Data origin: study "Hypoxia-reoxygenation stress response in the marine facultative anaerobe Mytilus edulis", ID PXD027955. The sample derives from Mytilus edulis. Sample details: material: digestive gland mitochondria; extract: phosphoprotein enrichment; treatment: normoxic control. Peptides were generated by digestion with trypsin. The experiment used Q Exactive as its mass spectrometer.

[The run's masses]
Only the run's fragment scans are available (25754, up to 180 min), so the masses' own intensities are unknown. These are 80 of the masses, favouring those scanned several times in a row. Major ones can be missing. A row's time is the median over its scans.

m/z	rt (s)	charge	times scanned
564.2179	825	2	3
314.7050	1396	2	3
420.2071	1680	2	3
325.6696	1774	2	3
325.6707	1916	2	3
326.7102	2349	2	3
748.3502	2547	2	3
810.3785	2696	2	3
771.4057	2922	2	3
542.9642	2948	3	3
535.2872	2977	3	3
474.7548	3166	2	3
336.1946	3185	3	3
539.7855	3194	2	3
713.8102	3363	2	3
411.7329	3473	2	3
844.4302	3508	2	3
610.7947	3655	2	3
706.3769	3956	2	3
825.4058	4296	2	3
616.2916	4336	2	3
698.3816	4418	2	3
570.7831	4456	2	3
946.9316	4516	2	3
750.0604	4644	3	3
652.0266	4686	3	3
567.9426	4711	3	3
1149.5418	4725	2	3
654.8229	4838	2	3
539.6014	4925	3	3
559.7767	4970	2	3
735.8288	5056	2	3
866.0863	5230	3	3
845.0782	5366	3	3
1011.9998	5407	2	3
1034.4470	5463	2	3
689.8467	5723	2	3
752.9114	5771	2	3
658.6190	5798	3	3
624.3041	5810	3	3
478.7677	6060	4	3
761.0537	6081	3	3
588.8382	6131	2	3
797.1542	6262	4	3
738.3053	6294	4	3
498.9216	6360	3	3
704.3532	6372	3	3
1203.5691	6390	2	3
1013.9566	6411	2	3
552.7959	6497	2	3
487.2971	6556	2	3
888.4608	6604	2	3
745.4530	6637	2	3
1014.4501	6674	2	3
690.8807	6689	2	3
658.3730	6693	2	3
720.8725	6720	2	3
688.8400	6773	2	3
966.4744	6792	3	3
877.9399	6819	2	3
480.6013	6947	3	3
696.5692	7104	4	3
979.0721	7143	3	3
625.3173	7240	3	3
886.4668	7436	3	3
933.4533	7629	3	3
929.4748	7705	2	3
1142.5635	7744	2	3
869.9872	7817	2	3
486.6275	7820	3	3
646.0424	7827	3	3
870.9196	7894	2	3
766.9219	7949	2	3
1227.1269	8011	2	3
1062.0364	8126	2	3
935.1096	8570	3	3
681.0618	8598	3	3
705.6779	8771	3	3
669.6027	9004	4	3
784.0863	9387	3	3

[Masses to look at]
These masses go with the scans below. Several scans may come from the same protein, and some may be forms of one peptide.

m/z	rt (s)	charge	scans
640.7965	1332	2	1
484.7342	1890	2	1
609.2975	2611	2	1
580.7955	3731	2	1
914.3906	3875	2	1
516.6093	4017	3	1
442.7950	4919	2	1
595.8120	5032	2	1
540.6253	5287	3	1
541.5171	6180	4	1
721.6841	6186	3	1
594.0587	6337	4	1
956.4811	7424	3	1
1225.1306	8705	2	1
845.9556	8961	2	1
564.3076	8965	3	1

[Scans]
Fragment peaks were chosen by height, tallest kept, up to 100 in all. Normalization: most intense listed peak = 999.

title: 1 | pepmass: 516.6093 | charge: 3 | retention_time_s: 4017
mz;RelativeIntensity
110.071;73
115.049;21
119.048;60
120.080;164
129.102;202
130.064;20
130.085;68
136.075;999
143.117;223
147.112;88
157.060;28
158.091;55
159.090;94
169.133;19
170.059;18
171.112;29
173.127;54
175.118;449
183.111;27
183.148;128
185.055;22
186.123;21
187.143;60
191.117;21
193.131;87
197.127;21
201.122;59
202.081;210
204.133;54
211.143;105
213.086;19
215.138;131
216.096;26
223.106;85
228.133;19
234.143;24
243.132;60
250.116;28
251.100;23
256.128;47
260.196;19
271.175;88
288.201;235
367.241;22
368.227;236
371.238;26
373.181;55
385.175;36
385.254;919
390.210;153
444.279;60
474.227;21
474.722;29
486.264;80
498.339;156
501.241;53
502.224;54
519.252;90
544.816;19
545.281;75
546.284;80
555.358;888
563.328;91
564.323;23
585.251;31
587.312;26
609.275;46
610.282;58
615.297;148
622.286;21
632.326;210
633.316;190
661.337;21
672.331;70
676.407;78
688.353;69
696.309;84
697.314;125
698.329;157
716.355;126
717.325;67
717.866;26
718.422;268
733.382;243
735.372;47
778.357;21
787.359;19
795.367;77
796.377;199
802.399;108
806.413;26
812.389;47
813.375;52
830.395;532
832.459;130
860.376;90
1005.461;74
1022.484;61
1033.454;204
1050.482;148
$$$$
Fragment annotation: 175.118 y(1) | 288.201 y(2) | 385.254 y(3) | 193.131 y(3)(2+) | 498.339 y(4) | 555.358 y(5) | 718.422 y(6) | 832.459 y(7) | 717.866 y(12)(2+) | 215.138 b(2) | 371.238 b(3) | 186.123 b(3)(2+) | 486.264 b(4) | 716.355 b(6) | 830.395 b(7) | 1050.482 b(9) | 158.091 y(1)-NH3 | 271.175 y(2)-NH3 | 367.241 y(3)-H2O | 368.227 y(3)-NH3 | 197.127 b(2)-H2O | 812.389 b(7)-H2O | 813.375 b(7)-NH3 | 1033.454 b(9)-NH3 | 187.143 a(2) | 802.399 a(7) | 1022.484 a(9) | 143.117 int GL-CO | 171.112 int GL | 183.148 int LP-CO | 211.143 int LP | 216.096 int TN | 373.181 int TRD | 502.224 int TRDE | 136.075 imm(Y)
Candidate: LTRDETNYGLPLR, 99%
Source protein: Small ribosomal subunit protein RACK1 (MEDL_12380, A0A8S3QRJ7)

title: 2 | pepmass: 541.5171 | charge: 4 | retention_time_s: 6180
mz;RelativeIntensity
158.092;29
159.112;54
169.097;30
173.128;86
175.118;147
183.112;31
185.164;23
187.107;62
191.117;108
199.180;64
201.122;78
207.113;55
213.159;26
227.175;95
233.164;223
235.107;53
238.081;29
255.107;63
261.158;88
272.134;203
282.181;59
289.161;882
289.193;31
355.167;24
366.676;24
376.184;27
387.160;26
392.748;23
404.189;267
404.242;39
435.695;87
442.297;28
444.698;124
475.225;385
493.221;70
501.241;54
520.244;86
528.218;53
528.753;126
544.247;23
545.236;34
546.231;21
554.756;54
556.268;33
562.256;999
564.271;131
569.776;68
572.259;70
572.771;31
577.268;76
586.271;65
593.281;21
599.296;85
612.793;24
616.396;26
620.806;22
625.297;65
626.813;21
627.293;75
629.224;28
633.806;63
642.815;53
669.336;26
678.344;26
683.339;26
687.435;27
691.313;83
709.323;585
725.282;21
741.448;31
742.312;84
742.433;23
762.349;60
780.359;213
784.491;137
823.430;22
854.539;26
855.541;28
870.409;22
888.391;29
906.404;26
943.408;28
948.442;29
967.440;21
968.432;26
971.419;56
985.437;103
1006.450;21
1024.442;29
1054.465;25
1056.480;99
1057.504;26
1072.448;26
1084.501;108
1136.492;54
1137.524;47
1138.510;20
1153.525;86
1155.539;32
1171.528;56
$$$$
Fragment annotation: 175.118 y(1) | 289.161 y(2) | 404.189 y(3) | 475.225 y(4) | 562.256 y(5) | 709.323 y(6) | 355.167 y(6)(2+) | 780.359 y(7) | 261.158 b(2) | 376.184 b(3) | 627.293 b(5) | 742.312 b(6) | 870.409 b(7) | 985.437 b(8) | 493.221 b(8)(2+) | 1084.501 b(9) | 599.296 b(10)(2+) | 642.815 b(11)(2+) | 158.092 y(1)-NH3 | 272.134 y(2)-NH3 | 387.160 y(3)-NH3 | 544.247 y(5)-H2O | 545.236 y(5)-NH3 | 691.313 y(6)-H2O | 762.349 y(7)-H2O | 948.442 y(9)-H2O | 725.282 b(6)-NH3 | 633.806 b(11)-H2O(2+) | 683.339 b(12)-H2O(2+) | 233.164 a(2) | 159.112 int SV-CO | 169.097 int SV-H2O | 173.128 int LS-CO | 183.112 int LS-H2O | 185.164 int VL-CO | 187.107 int SV | 201.122 int LS | 207.113 int FS-CO | 213.159 int VL | 235.107 int FS
Candidate: LFDNHDKDVLSVAFSADNR, 99%
Source protein: Small ribosomal subunit protein RACK1 (MEDL_12380, A0A8S3QRJ7)

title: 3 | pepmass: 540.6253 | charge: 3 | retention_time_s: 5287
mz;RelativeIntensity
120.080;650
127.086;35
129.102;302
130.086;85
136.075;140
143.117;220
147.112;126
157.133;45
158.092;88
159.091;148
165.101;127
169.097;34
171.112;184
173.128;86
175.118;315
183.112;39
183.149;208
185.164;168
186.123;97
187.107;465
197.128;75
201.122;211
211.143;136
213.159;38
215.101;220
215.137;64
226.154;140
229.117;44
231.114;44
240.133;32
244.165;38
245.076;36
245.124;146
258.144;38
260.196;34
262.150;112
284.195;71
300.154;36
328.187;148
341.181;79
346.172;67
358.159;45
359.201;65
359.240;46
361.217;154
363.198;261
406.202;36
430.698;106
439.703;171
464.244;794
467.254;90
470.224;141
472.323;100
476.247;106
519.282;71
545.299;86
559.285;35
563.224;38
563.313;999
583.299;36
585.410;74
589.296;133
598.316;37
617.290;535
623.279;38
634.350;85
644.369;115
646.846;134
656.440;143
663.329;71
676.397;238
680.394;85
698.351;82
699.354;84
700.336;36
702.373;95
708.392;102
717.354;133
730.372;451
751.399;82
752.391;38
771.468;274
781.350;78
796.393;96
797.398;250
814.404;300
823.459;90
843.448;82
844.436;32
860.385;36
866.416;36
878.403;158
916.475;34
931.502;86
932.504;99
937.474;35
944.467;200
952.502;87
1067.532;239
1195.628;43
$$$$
Fragment annotation: 175.118 y(1) | 262.150 y(2) | 363.198 y(3) | 464.244 y(4) | 563.313 y(5) | 676.397 y(6) | 823.459 y(7) | 952.502 y(8) | 1067.532 y(9) | 1195.628 y(10) | 598.316 y(10)(2+) | 646.846 y(11)(2+) | 215.101 b(2) | 328.187 b(3) | 797.398 b(7) | 944.467 b(8) | 158.092 y(1)-NH3 | 245.124 y(2)-NH3 | 346.172 y(3)-NH3 | 545.299 y(5)-H2O | 187.107 a(2) | 916.475 a(8) | 173.128 int VT-CO | 183.112 int VT-H2O | 183.149 int LP-CO | 185.164 int VL-CO | 201.122 int VT | 211.143 int LP | 213.159 int VL | 226.154 int PK | 245.076 int DE | 341.181 int PKD | 470.224 int PKDE | 617.290 int PKDEF | 730.372 int PKDEFI | 120.080 imm(F)
Candidate: DVLPKDEFIVTTSR, 99%
Source protein: 3'(2'),5'-bisphosphate nucleotidase 1 (MEDL_40143, A0A8S3TD23)

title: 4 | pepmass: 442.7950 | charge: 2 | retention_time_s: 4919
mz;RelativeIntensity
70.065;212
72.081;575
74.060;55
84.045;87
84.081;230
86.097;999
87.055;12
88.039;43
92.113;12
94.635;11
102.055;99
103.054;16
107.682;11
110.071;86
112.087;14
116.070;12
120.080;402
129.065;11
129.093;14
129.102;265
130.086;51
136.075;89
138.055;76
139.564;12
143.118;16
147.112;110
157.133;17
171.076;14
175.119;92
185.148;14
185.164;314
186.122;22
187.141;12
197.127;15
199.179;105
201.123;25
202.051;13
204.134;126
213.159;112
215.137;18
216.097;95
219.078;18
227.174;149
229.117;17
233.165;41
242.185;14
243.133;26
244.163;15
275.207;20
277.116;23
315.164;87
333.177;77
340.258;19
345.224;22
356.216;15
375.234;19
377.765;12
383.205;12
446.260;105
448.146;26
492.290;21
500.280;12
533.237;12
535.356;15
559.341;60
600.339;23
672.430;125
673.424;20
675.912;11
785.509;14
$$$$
Fragment annotation: 147.112 y(1) | 204.134 y(2) | 333.177 y(3) | 446.260 y(4) | 559.341 y(5) | 672.430 y(6) | 785.509 y(7) | 213.159 b(2) | 129.102 y(1)-H2O | 130.086 y(1)-NH3 | 186.122 y(2)-H2O | 315.164 y(3)-H2O | 185.164 a(2) | 199.179 int LL-CO | 215.137 int IE-CO | 227.174 int LL | 243.133 int IE | 340.258 int LLL | 356.216 int LIE | 72.081 imm(V) | 84.045 imm(E-H2O) | 84.081 imm(K-NH3) | 86.097 imm(L/I) | 102.055 imm(E)
Candidate: VLLLIEGK, 99%
Source protein: 3'(2'),5'-bisphosphate nucleotidase 1 (MEDL_40143, A0A8S3TD23)

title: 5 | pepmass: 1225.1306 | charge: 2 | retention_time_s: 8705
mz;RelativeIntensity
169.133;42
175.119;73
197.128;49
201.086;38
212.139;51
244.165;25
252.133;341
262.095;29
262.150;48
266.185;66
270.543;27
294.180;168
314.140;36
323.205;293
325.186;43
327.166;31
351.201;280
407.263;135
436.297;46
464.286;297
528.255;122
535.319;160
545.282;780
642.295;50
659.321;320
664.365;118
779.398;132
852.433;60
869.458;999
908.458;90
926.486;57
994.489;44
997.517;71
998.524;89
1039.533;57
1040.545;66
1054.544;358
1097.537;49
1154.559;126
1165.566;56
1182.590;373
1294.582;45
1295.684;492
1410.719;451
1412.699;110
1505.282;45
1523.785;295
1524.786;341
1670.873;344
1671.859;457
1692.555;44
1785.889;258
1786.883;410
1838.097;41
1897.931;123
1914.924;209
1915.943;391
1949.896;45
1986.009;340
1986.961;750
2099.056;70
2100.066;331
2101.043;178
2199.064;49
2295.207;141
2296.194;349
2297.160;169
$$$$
Fragment annotation: 175.119 y(1) | 262.150 y(2) | 545.282 y(4) | 659.321 y(5) | 869.458 y(7) | 997.517 y(8) | 1054.544 y(9) | 1182.590 y(10) | 1295.684 y(11) | 1410.719 y(12) | 1523.785 y(13) | 1670.873 y(14) | 1785.889 y(15) | 1914.924 y(16) | 1986.009 y(17) | 2099.056 y(18) | 2295.207 y(20) | 252.133 b(3) | 351.201 b(4) | 464.286 b(5) | 535.319 b(6) | 664.365 b(7) | 779.398 b(8) | 1039.533 b(10) | 1154.559 b(11) | 528.255 y(4)-NH3 | 642.295 y(5)-NH3 | 852.433 y(7)-NH3 | 1165.566 y(10)-NH3 | 1897.931 y(16)-NH3 | 908.458 b(9)-H2O | 323.205 a(4) | 169.133 int PV-CO | 197.128 int PV | 201.086 int AE | 294.180 int PPV | 325.186 int PIN | 407.263 int PPVL | 998.524 y(8)+i | 1040.545 b(10)+i | 1524.786 y(13)+i | 1786.883 y(15)+i | 1915.943 y(16)+i | 2296.194 y(20)+i
Candidate: GPPVLAEDFLDIQGQPINPWSR, 99%
Source protein: Vacuolar proton pump subunit B (MEDL_8795, A0A8S3QEM3)

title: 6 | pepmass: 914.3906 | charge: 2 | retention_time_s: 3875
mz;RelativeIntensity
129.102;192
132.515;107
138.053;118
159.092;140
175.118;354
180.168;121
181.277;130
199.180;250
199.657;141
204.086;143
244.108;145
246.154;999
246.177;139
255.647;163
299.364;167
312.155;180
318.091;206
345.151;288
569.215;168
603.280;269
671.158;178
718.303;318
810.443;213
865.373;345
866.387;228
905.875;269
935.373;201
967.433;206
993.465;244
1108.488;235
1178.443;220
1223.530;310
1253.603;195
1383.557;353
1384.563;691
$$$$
Fragment annotation: no ion series assigned
Candidate: no confident match

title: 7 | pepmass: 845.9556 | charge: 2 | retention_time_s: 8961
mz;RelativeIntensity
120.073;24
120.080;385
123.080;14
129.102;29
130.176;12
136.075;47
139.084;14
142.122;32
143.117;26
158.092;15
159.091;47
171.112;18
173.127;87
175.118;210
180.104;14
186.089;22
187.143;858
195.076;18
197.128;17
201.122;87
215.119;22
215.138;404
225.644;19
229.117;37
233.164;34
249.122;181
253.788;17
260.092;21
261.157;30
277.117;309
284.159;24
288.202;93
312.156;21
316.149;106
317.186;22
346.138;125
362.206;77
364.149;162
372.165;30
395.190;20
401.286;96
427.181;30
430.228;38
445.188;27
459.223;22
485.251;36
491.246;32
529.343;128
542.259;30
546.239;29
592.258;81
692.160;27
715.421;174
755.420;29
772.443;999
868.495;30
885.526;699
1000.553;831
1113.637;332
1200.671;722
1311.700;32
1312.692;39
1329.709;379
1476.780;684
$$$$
Fragment annotation: 175.118 y(1) | 288.202 y(2) | 401.286 y(3) | 529.343 y(4) | 715.421 y(5) | 772.443 y(6) | 885.526 y(7) | 1000.553 y(8) | 1113.637 y(9) | 1200.671 y(10) | 1329.709 y(11) | 1476.780 y(12) | 215.138 b(2) | 362.206 b(3) | 491.246 b(4) | 158.092 y(1)-NH3 | 755.420 y(6)-NH3 | 868.495 y(7)-NH3 | 1311.700 y(11)-H2O | 1312.692 y(11)-NH3 | 197.128 b(2)-H2O | 187.143 a(2) | 143.117 int IG-CO | 171.112 int IG | 173.127 int SL-CO | 201.122 int SL | 229.117 int LD | 233.164 int IF-CO | 249.122 int FE-CO | 261.157 int IF | 277.117 int FE | 316.149 int SLD | 346.138 int FES-H2O | 364.149 int FES | 372.165 int GWQ | 445.188 int ESLD | 485.251 int IGWQ | 120.080 imm(F) | 159.091 imm(W)
Candidate: TIFESLDIGWQLLR, 90%
Source protein: Vacuolar proton pump subunit B (MEDL_8795, A0A8S3QEM3)

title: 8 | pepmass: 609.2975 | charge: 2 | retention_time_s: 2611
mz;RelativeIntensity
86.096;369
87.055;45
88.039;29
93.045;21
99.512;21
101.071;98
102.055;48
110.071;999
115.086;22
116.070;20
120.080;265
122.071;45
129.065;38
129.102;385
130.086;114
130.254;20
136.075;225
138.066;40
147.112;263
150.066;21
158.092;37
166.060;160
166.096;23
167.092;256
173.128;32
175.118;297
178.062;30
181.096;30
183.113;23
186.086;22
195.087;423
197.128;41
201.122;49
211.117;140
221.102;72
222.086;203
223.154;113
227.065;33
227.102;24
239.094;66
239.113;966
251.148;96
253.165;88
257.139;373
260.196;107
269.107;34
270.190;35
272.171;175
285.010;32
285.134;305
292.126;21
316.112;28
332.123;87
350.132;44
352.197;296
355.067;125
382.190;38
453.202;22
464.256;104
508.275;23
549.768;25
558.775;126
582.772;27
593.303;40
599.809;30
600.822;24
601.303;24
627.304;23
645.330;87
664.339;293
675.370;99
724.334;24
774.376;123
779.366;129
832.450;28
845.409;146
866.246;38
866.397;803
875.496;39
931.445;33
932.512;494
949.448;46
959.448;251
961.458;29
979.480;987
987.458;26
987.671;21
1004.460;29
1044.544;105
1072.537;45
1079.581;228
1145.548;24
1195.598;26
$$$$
Fragment annotation: 175.118 y(1) | 464.256 y(4) | 593.303 y(5) | 664.339 y(6) | 779.366 y(7) | 866.397 y(8) | 979.480 y(9) | 558.775 y(10)(2+) | 239.113 b(2) | 352.197 b(3) | 158.092 y(1)-NH3 | 549.768 y(10)-H2O(2+) | 221.102 b(2)-H2O | 211.117 a(2) | 173.128 int LS-CO | 183.113 int LS-H2O | 201.122 int LS | 223.154 int HL-CO | 251.148 int HL | 316.112 int DAE | 86.096 imm(L/I) | 88.039 imm(D) | 102.055 imm(E) | 110.071 imm(H) | 120.080 imm(F)
Candidate: THLSDAEFAAR, 99%
Source protein: Ubiquitin carboxyl-terminal hydrolase (MEDL_13275, A0A8S3QPE1)

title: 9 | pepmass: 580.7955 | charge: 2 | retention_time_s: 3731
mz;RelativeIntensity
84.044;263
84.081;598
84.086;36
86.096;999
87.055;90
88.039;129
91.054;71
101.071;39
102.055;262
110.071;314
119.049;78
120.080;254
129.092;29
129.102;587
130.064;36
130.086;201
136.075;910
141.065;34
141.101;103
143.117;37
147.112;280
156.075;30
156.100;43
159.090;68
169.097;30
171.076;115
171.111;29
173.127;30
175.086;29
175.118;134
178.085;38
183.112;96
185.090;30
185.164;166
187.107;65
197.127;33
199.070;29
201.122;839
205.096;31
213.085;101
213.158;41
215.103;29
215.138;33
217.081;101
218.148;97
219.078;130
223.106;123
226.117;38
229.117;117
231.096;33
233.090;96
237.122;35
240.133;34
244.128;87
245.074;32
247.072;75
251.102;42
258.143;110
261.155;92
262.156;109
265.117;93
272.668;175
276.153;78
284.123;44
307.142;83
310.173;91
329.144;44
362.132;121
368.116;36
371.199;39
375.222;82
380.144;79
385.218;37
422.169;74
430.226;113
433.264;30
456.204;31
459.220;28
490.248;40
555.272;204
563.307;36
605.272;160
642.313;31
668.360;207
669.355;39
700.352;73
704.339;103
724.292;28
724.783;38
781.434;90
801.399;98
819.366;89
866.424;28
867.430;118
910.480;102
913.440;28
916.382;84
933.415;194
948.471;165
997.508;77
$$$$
Fragment annotation: 147.112 y(1) | 310.173 y(2) | 555.272 y(5) | 668.360 y(6) | 781.434 y(7) | 910.480 y(8) | 997.508 y(9) | 251.102 b(2) | 380.144 b(3) | 129.102 y(1)-H2O | 130.086 y(1)-NH3 | 490.248 y(9)-H2O(2+) | 233.090 b(2)-H2O | 362.132 b(3)-H2O | 223.106 a(2) | 240.133 int LGS-H2O | 258.143 int LGS | 84.044 imm(E-H2O) | 84.081 imm(K-NH3) | 86.096 imm(L/I) | 102.055 imm(E) | 136.075 imm(Y)
Candidate: YSEILGSTYK, 99%
Source protein: PARS (MEDL_371, A0A8S3PN77)

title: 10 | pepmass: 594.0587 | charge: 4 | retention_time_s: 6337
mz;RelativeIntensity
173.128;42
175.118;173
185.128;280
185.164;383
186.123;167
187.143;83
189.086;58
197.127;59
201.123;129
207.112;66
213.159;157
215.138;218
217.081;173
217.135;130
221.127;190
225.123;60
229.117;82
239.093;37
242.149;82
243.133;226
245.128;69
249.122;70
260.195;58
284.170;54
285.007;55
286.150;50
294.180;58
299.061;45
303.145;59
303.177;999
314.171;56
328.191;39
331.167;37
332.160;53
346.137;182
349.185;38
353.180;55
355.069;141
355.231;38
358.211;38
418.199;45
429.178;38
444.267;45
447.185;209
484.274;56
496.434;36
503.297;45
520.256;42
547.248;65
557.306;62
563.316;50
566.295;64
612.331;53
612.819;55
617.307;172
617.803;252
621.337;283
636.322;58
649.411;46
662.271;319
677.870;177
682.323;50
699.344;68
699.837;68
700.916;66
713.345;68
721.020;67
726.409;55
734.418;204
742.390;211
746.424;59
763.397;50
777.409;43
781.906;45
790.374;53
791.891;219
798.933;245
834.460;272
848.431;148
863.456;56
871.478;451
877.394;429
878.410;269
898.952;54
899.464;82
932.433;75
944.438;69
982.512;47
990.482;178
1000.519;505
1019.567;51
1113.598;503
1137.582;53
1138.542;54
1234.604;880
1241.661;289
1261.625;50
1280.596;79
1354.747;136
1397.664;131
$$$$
Fragment annotation: 175.118 y(1) | 303.177 y(2) | 418.199 y(3) | 547.248 y(4) | 662.271 y(5) | 790.374 y(6) | 877.394 y(7) | 990.482 y(8) | 1234.604 y(10) | 617.803 y(10)(2+) | 1397.664 y(11) | 699.344 y(11)(2+) | 763.397 y(12)(2+) | 791.891 y(13)(2+) | 848.431 y(14)(2+) | 898.952 y(15)(2+) | 213.159 b(2) | 328.191 b(3) | 286.150 y(2)-NH3 | 185.164 a(2) | 349.185 int GKY | 358.211 int PFL
Candidate: VLDTFTIGKYPFLSKDEDQR selected as M+1, 99%
Source protein: Uncharacterized protein (MEDL_60557, A0A8S3USZ6)

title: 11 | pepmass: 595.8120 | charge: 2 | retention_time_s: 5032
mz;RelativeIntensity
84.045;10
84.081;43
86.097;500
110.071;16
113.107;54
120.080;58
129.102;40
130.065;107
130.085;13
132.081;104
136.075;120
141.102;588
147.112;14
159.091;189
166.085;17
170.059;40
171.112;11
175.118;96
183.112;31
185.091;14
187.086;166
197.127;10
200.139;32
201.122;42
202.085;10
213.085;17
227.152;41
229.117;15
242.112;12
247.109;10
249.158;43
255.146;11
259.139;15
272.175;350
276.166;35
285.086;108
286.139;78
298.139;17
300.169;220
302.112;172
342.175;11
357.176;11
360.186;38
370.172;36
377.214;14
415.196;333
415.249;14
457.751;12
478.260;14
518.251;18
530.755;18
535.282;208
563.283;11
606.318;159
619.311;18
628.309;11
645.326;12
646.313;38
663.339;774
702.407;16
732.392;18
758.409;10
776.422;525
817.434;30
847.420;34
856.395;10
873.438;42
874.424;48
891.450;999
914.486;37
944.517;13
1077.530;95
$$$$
Fragment annotation: 175.118 y(1) | 276.166 y(2) | 377.214 y(3) | 478.260 y(4) | 535.282 y(5) | 606.318 y(6) | 663.339 y(7) | 776.422 y(8) | 891.450 y(9) | 1077.530 y(10) | 300.169 b(2) | 415.196 b(3) | 259.139 y(2)-NH3 | 360.186 y(3)-NH3 | 518.251 y(5)-NH3 | 645.326 y(7)-H2O | 646.313 y(7)-NH3 | 758.409 y(8)-H2O | 873.438 y(9)-H2O | 874.424 y(9)-NH3 | 530.755 y(10)-NH3(2+) | 272.175 a(2) | 171.112 int LG | 201.122 int DL-CO | 229.117 int DL | 286.139 int DLG | 302.112 int WD | 357.176 int DLGA | 86.097 imm(L/I) | 159.091 imm(W)
Candidate: LWDLGAGTTTR, 99%
Source protein: Small ribosomal subunit protein RACK1 (MEDL_12380, A0A8S3QRJ7)

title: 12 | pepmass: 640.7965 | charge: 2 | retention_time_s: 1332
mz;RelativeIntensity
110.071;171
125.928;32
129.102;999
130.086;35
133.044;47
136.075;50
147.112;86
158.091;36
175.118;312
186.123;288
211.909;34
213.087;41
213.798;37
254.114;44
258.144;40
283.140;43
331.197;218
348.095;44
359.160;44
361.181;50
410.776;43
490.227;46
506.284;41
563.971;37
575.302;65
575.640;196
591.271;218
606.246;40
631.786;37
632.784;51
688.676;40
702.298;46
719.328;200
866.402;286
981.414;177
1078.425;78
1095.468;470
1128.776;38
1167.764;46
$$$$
Fragment annotation: 175.118 y(1) | 361.181 y(3) | 490.227 y(4) | 591.271 y(5) | 719.328 y(6) | 866.402 y(7) | 981.414 y(8) | 1095.468 y(9) | 186.123 b(2) | 158.091 y(1)-NH3 | 702.298 y(6)-NH3 | 283.140 b(3)-NH3 | 631.786 precursor-H2O(2+)
Candidate: GKNDFQTEADR, 99%
Source protein: 3'(2'),5'-bisphosphate nucleotidase 1 (MEDL_40143, A0A8S3TD23)

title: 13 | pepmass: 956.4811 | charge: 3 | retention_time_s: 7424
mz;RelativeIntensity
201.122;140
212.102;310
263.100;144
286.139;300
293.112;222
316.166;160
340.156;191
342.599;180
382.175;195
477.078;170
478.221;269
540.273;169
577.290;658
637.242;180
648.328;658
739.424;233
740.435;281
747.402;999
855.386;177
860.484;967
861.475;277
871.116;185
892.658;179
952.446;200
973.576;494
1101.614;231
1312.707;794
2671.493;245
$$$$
Fragment annotation: no ion series assigned
Candidate: unidentified

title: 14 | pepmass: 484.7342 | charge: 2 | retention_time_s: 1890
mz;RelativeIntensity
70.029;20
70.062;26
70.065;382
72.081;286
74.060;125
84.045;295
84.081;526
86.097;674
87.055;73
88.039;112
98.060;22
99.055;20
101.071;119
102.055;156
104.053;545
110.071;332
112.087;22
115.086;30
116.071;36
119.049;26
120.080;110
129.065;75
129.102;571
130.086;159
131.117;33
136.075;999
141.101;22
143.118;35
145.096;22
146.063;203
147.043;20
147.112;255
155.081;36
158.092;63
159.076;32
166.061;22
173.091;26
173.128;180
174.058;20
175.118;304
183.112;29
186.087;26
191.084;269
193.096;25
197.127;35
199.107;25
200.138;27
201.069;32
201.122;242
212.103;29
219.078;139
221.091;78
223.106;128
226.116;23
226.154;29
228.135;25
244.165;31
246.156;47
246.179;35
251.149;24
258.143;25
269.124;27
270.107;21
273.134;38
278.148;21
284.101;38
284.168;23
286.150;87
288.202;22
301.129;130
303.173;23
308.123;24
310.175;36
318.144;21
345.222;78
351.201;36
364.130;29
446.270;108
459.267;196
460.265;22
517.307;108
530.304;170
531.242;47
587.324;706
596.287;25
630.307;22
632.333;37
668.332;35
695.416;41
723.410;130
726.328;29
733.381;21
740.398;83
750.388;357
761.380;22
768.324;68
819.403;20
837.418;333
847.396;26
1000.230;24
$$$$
Fragment annotation: 175.118 y(1) | 303.173 y(2) | 459.267 y(4) | 530.304 y(5) | 587.324 y(6) | 750.388 y(7) | 837.418 y(8) | 219.078 b(2) | 158.092 y(1)-NH3 | 286.150 y(2)-NH3 | 819.403 y(8)-H2O | 201.069 b(2)-H2O | 364.130 b(3)-H2O | 191.084 a(2) | 186.087 int GAG | 228.135 int AGV | 308.123 int SYG | 72.081 imm(V) | 84.045 imm(Q-NH3) | 101.071 imm(Q) | 104.053 imm(M) | 112.087 imm(R-NH3) | 136.075 imm(Y)
Candidate: MSYGAGVQR, 99%
Source protein: 3'(2'),5'-bisphosphate nucleotidase 1 (MEDL_40143, A0A8S3TD23)

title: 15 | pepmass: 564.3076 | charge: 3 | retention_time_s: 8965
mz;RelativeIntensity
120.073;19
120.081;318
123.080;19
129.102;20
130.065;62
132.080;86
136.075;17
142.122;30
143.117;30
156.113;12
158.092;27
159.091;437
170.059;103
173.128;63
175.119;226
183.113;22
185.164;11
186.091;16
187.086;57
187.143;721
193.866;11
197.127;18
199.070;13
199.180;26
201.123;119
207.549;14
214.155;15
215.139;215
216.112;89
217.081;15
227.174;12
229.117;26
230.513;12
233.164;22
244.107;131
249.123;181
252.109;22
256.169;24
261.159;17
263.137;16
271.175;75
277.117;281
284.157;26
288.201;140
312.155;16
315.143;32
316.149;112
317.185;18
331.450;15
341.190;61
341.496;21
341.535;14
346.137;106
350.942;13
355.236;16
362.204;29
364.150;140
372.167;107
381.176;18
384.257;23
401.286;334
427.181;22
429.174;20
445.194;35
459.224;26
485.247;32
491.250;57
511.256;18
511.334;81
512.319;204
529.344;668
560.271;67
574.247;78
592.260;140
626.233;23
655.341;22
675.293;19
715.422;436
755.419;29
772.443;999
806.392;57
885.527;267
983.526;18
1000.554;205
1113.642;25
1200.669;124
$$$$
Same neutral mass as scan 7, in a different charge state and at about the same time. The peaks in common include scan 7's y(3), y(4), y(5), y(6), y(7), y(8), y(9) and y(10).
Fragment annotation: 175.119 y(1) | 288.201 y(2) | 401.286 y(3) | 529.344 y(4) | 715.422 y(5) | 772.443 y(6) | 885.527 y(7) | 1000.554 y(8) | 1113.642 y(9) | 1200.669 y(10) | 215.139 b(2) | 362.204 b(3) | 491.250 b(4) | 806.392 b(7) | 158.092 y(1)-NH3 | 271.175 y(2)-NH3 | 384.257 y(3)-NH3 | 511.334 y(4)-H2O | 512.319 y(4)-NH3 | 755.419 y(6)-NH3 | 983.526 y(8)-NH3 | 197.127 b(2)-H2O | 560.271 b(5)-H2O | 187.143 a(2) | 173.128 int SL-CO | 183.113 int SL-H2O | 199.070 int ES-H2O | 199.180 int LL-CO | 201.123 int SL | 216.112 int GW-CO | 217.081 int ES | 227.174 int LL | 229.117 int LD | 233.164 int IF-CO | 244.107 int GW | 249.123 int FE-CO | 261.159 int IF | 277.117 int FE | 315.143 int WQ | 316.149 int SLD | 346.137 int FES-H2O | 355.236 int QLL | 364.150 int FES | 372.167 int GWQ | 445.194 int ESLD | 485.247 int IGWQ | 120.081 imm(F) | 159.091 imm(W)
Candidate: TIFESLDIGWQLLR, 99%
Source protein: Vacuolar proton pump subunit B (MEDL_8795, A0A8S3QEM3)

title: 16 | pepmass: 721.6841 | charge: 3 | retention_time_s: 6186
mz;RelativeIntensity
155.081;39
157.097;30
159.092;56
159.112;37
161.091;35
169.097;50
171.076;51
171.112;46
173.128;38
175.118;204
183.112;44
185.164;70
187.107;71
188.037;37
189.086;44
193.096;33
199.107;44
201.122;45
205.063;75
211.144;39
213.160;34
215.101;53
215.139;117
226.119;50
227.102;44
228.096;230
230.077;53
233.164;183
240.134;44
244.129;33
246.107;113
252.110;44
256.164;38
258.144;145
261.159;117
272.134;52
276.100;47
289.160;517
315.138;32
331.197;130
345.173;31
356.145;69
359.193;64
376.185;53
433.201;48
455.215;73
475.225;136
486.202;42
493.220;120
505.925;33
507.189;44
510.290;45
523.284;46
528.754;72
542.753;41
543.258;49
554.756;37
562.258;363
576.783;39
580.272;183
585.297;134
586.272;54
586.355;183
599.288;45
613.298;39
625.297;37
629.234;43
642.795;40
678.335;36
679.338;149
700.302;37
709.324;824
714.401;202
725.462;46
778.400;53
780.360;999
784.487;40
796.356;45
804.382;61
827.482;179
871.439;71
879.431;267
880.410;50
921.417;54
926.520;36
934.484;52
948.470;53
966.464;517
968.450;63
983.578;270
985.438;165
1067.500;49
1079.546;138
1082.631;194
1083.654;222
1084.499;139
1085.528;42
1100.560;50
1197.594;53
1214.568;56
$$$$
The same neutral mass as scan 2, in a different charge state and at about the same time. Recurring here: scan 2's b(8)(2+), b(9), y(1), y(2), y(4), y(5), y(6) and y(7).
Fragment annotation: 175.118 y(1) | 289.160 y(2) | 475.225 y(4) | 562.258 y(5) | 709.324 y(6) | 780.360 y(7) | 879.431 y(8) | 966.464 y(9) | 1079.546 y(10) | 261.159 b(2) | 376.185 b(3) | 985.438 b(8) | 493.220 b(8)(2+) | 1084.499 b(9) | 542.753 b(9)(2+) | 1197.594 b(10) | 272.134 y(2)-NH3 | 233.164 a(2) | 159.112 int SV-CO | 169.097 int SV-H2O | 171.112 int VA | 173.128 int LS-CO | 183.112 int LS-H2O | 185.164 int VL-CO | 187.107 int SV | 201.122 int LS | 213.160 int VL | 215.101 int DV | 230.077 int DN | 240.134 int SVA-H2O | 244.129 int DK | 252.110 int NH | 258.144 int SVA | 543.258 b(9)(2+)+i
Candidate: LFDNHDKDVLSVAFSADNR, 99%
Source protein: Small ribosomal subunit protein RACK1 (MEDL_12380, A0A8S3QRJ7)

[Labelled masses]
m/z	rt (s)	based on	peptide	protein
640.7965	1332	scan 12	GKNDFQTEADR	3'(2'),5'-bisphosphate nucleotidase 1 (A0A8S3TD23)
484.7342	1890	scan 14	MSYGAGVQR	3'(2'),5'-bisphosphate nucleotidase 1 (A0A8S3TD23)
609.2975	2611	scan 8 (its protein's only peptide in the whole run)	THLSDAEFAAR	Ubiquitin carboxyl-terminal hydrolase (A0A8S3QPE1) (rests on one peptide)
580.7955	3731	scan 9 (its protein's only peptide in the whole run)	YSEILGSTYK	PARS (A0A8S3PN77) (rests on one peptide)
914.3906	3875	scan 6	unknown	-
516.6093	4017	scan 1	LTRDETNYGLPLR	Small ribosomal subunit protein RACK1 (A0A8S3QRJ7)
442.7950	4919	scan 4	VLLLIEGK	3'(2'),5'-bisphosphate nucleotidase 1 (A0A8S3TD23)
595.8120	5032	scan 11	LWDLGAGTTTR	Small ribosomal subunit protein RACK1 (A0A8S3QRJ7)
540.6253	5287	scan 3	DVLPKDEFIVTTSR	3'(2'),5'-bisphosphate nucleotidase 1 (A0A8S3TD23)
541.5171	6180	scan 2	LFDNHDKDVLSVAFSADNR	Small ribosomal subunit protein RACK1 (A0A8S3QRJ7)
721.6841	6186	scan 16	LFDNHDKDVLSVAFSADNR	Small ribosomal subunit protein RACK1 (A0A8S3QRJ7)
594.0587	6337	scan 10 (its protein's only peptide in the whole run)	VLDTFTIGKYPFLSKDEDQR selected as M+1	Uncharacterized protein (A0A8S3USZ6) (rests on one peptide)
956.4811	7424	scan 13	unknown	-
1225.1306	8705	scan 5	GPPVLAEDFLDIQGQPINPWSR	Vacuolar proton pump subunit B (A0A8S3QEM3)
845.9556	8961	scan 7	TIFESLDIGWQLLR	Vacuolar proton pump subunit B (A0A8S3QEM3)
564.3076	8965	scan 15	TIFESLDIGWQLLR	Vacuolar proton pump subunit B (A0A8S3QEM3)

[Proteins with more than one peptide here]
- Scans 1, 2, 11 and 16: 3 peptides of Small ribosomal subunit protein RACK1 (MEDL_12380, A0A8S3QRJ7). These scans cover residues 4-16 and 48-77 of its 206 residues.
- Scans 3, 4, 12 and 14: 4 peptides of 3'(2'),5'-bisphosphate nucleotidase 1 (MEDL_40143, A0A8S3TD23). These scans cover residues 41-51, 183-196, 225-232 and 270-278 of its 365 residues.
- Scans 5, 7 and 15: 2 peptides of Vacuolar proton pump subunit B (MEDL_8795, A0A8S3QEM3). These scans cover residues 128-149 and 459-472 of its 511 residues.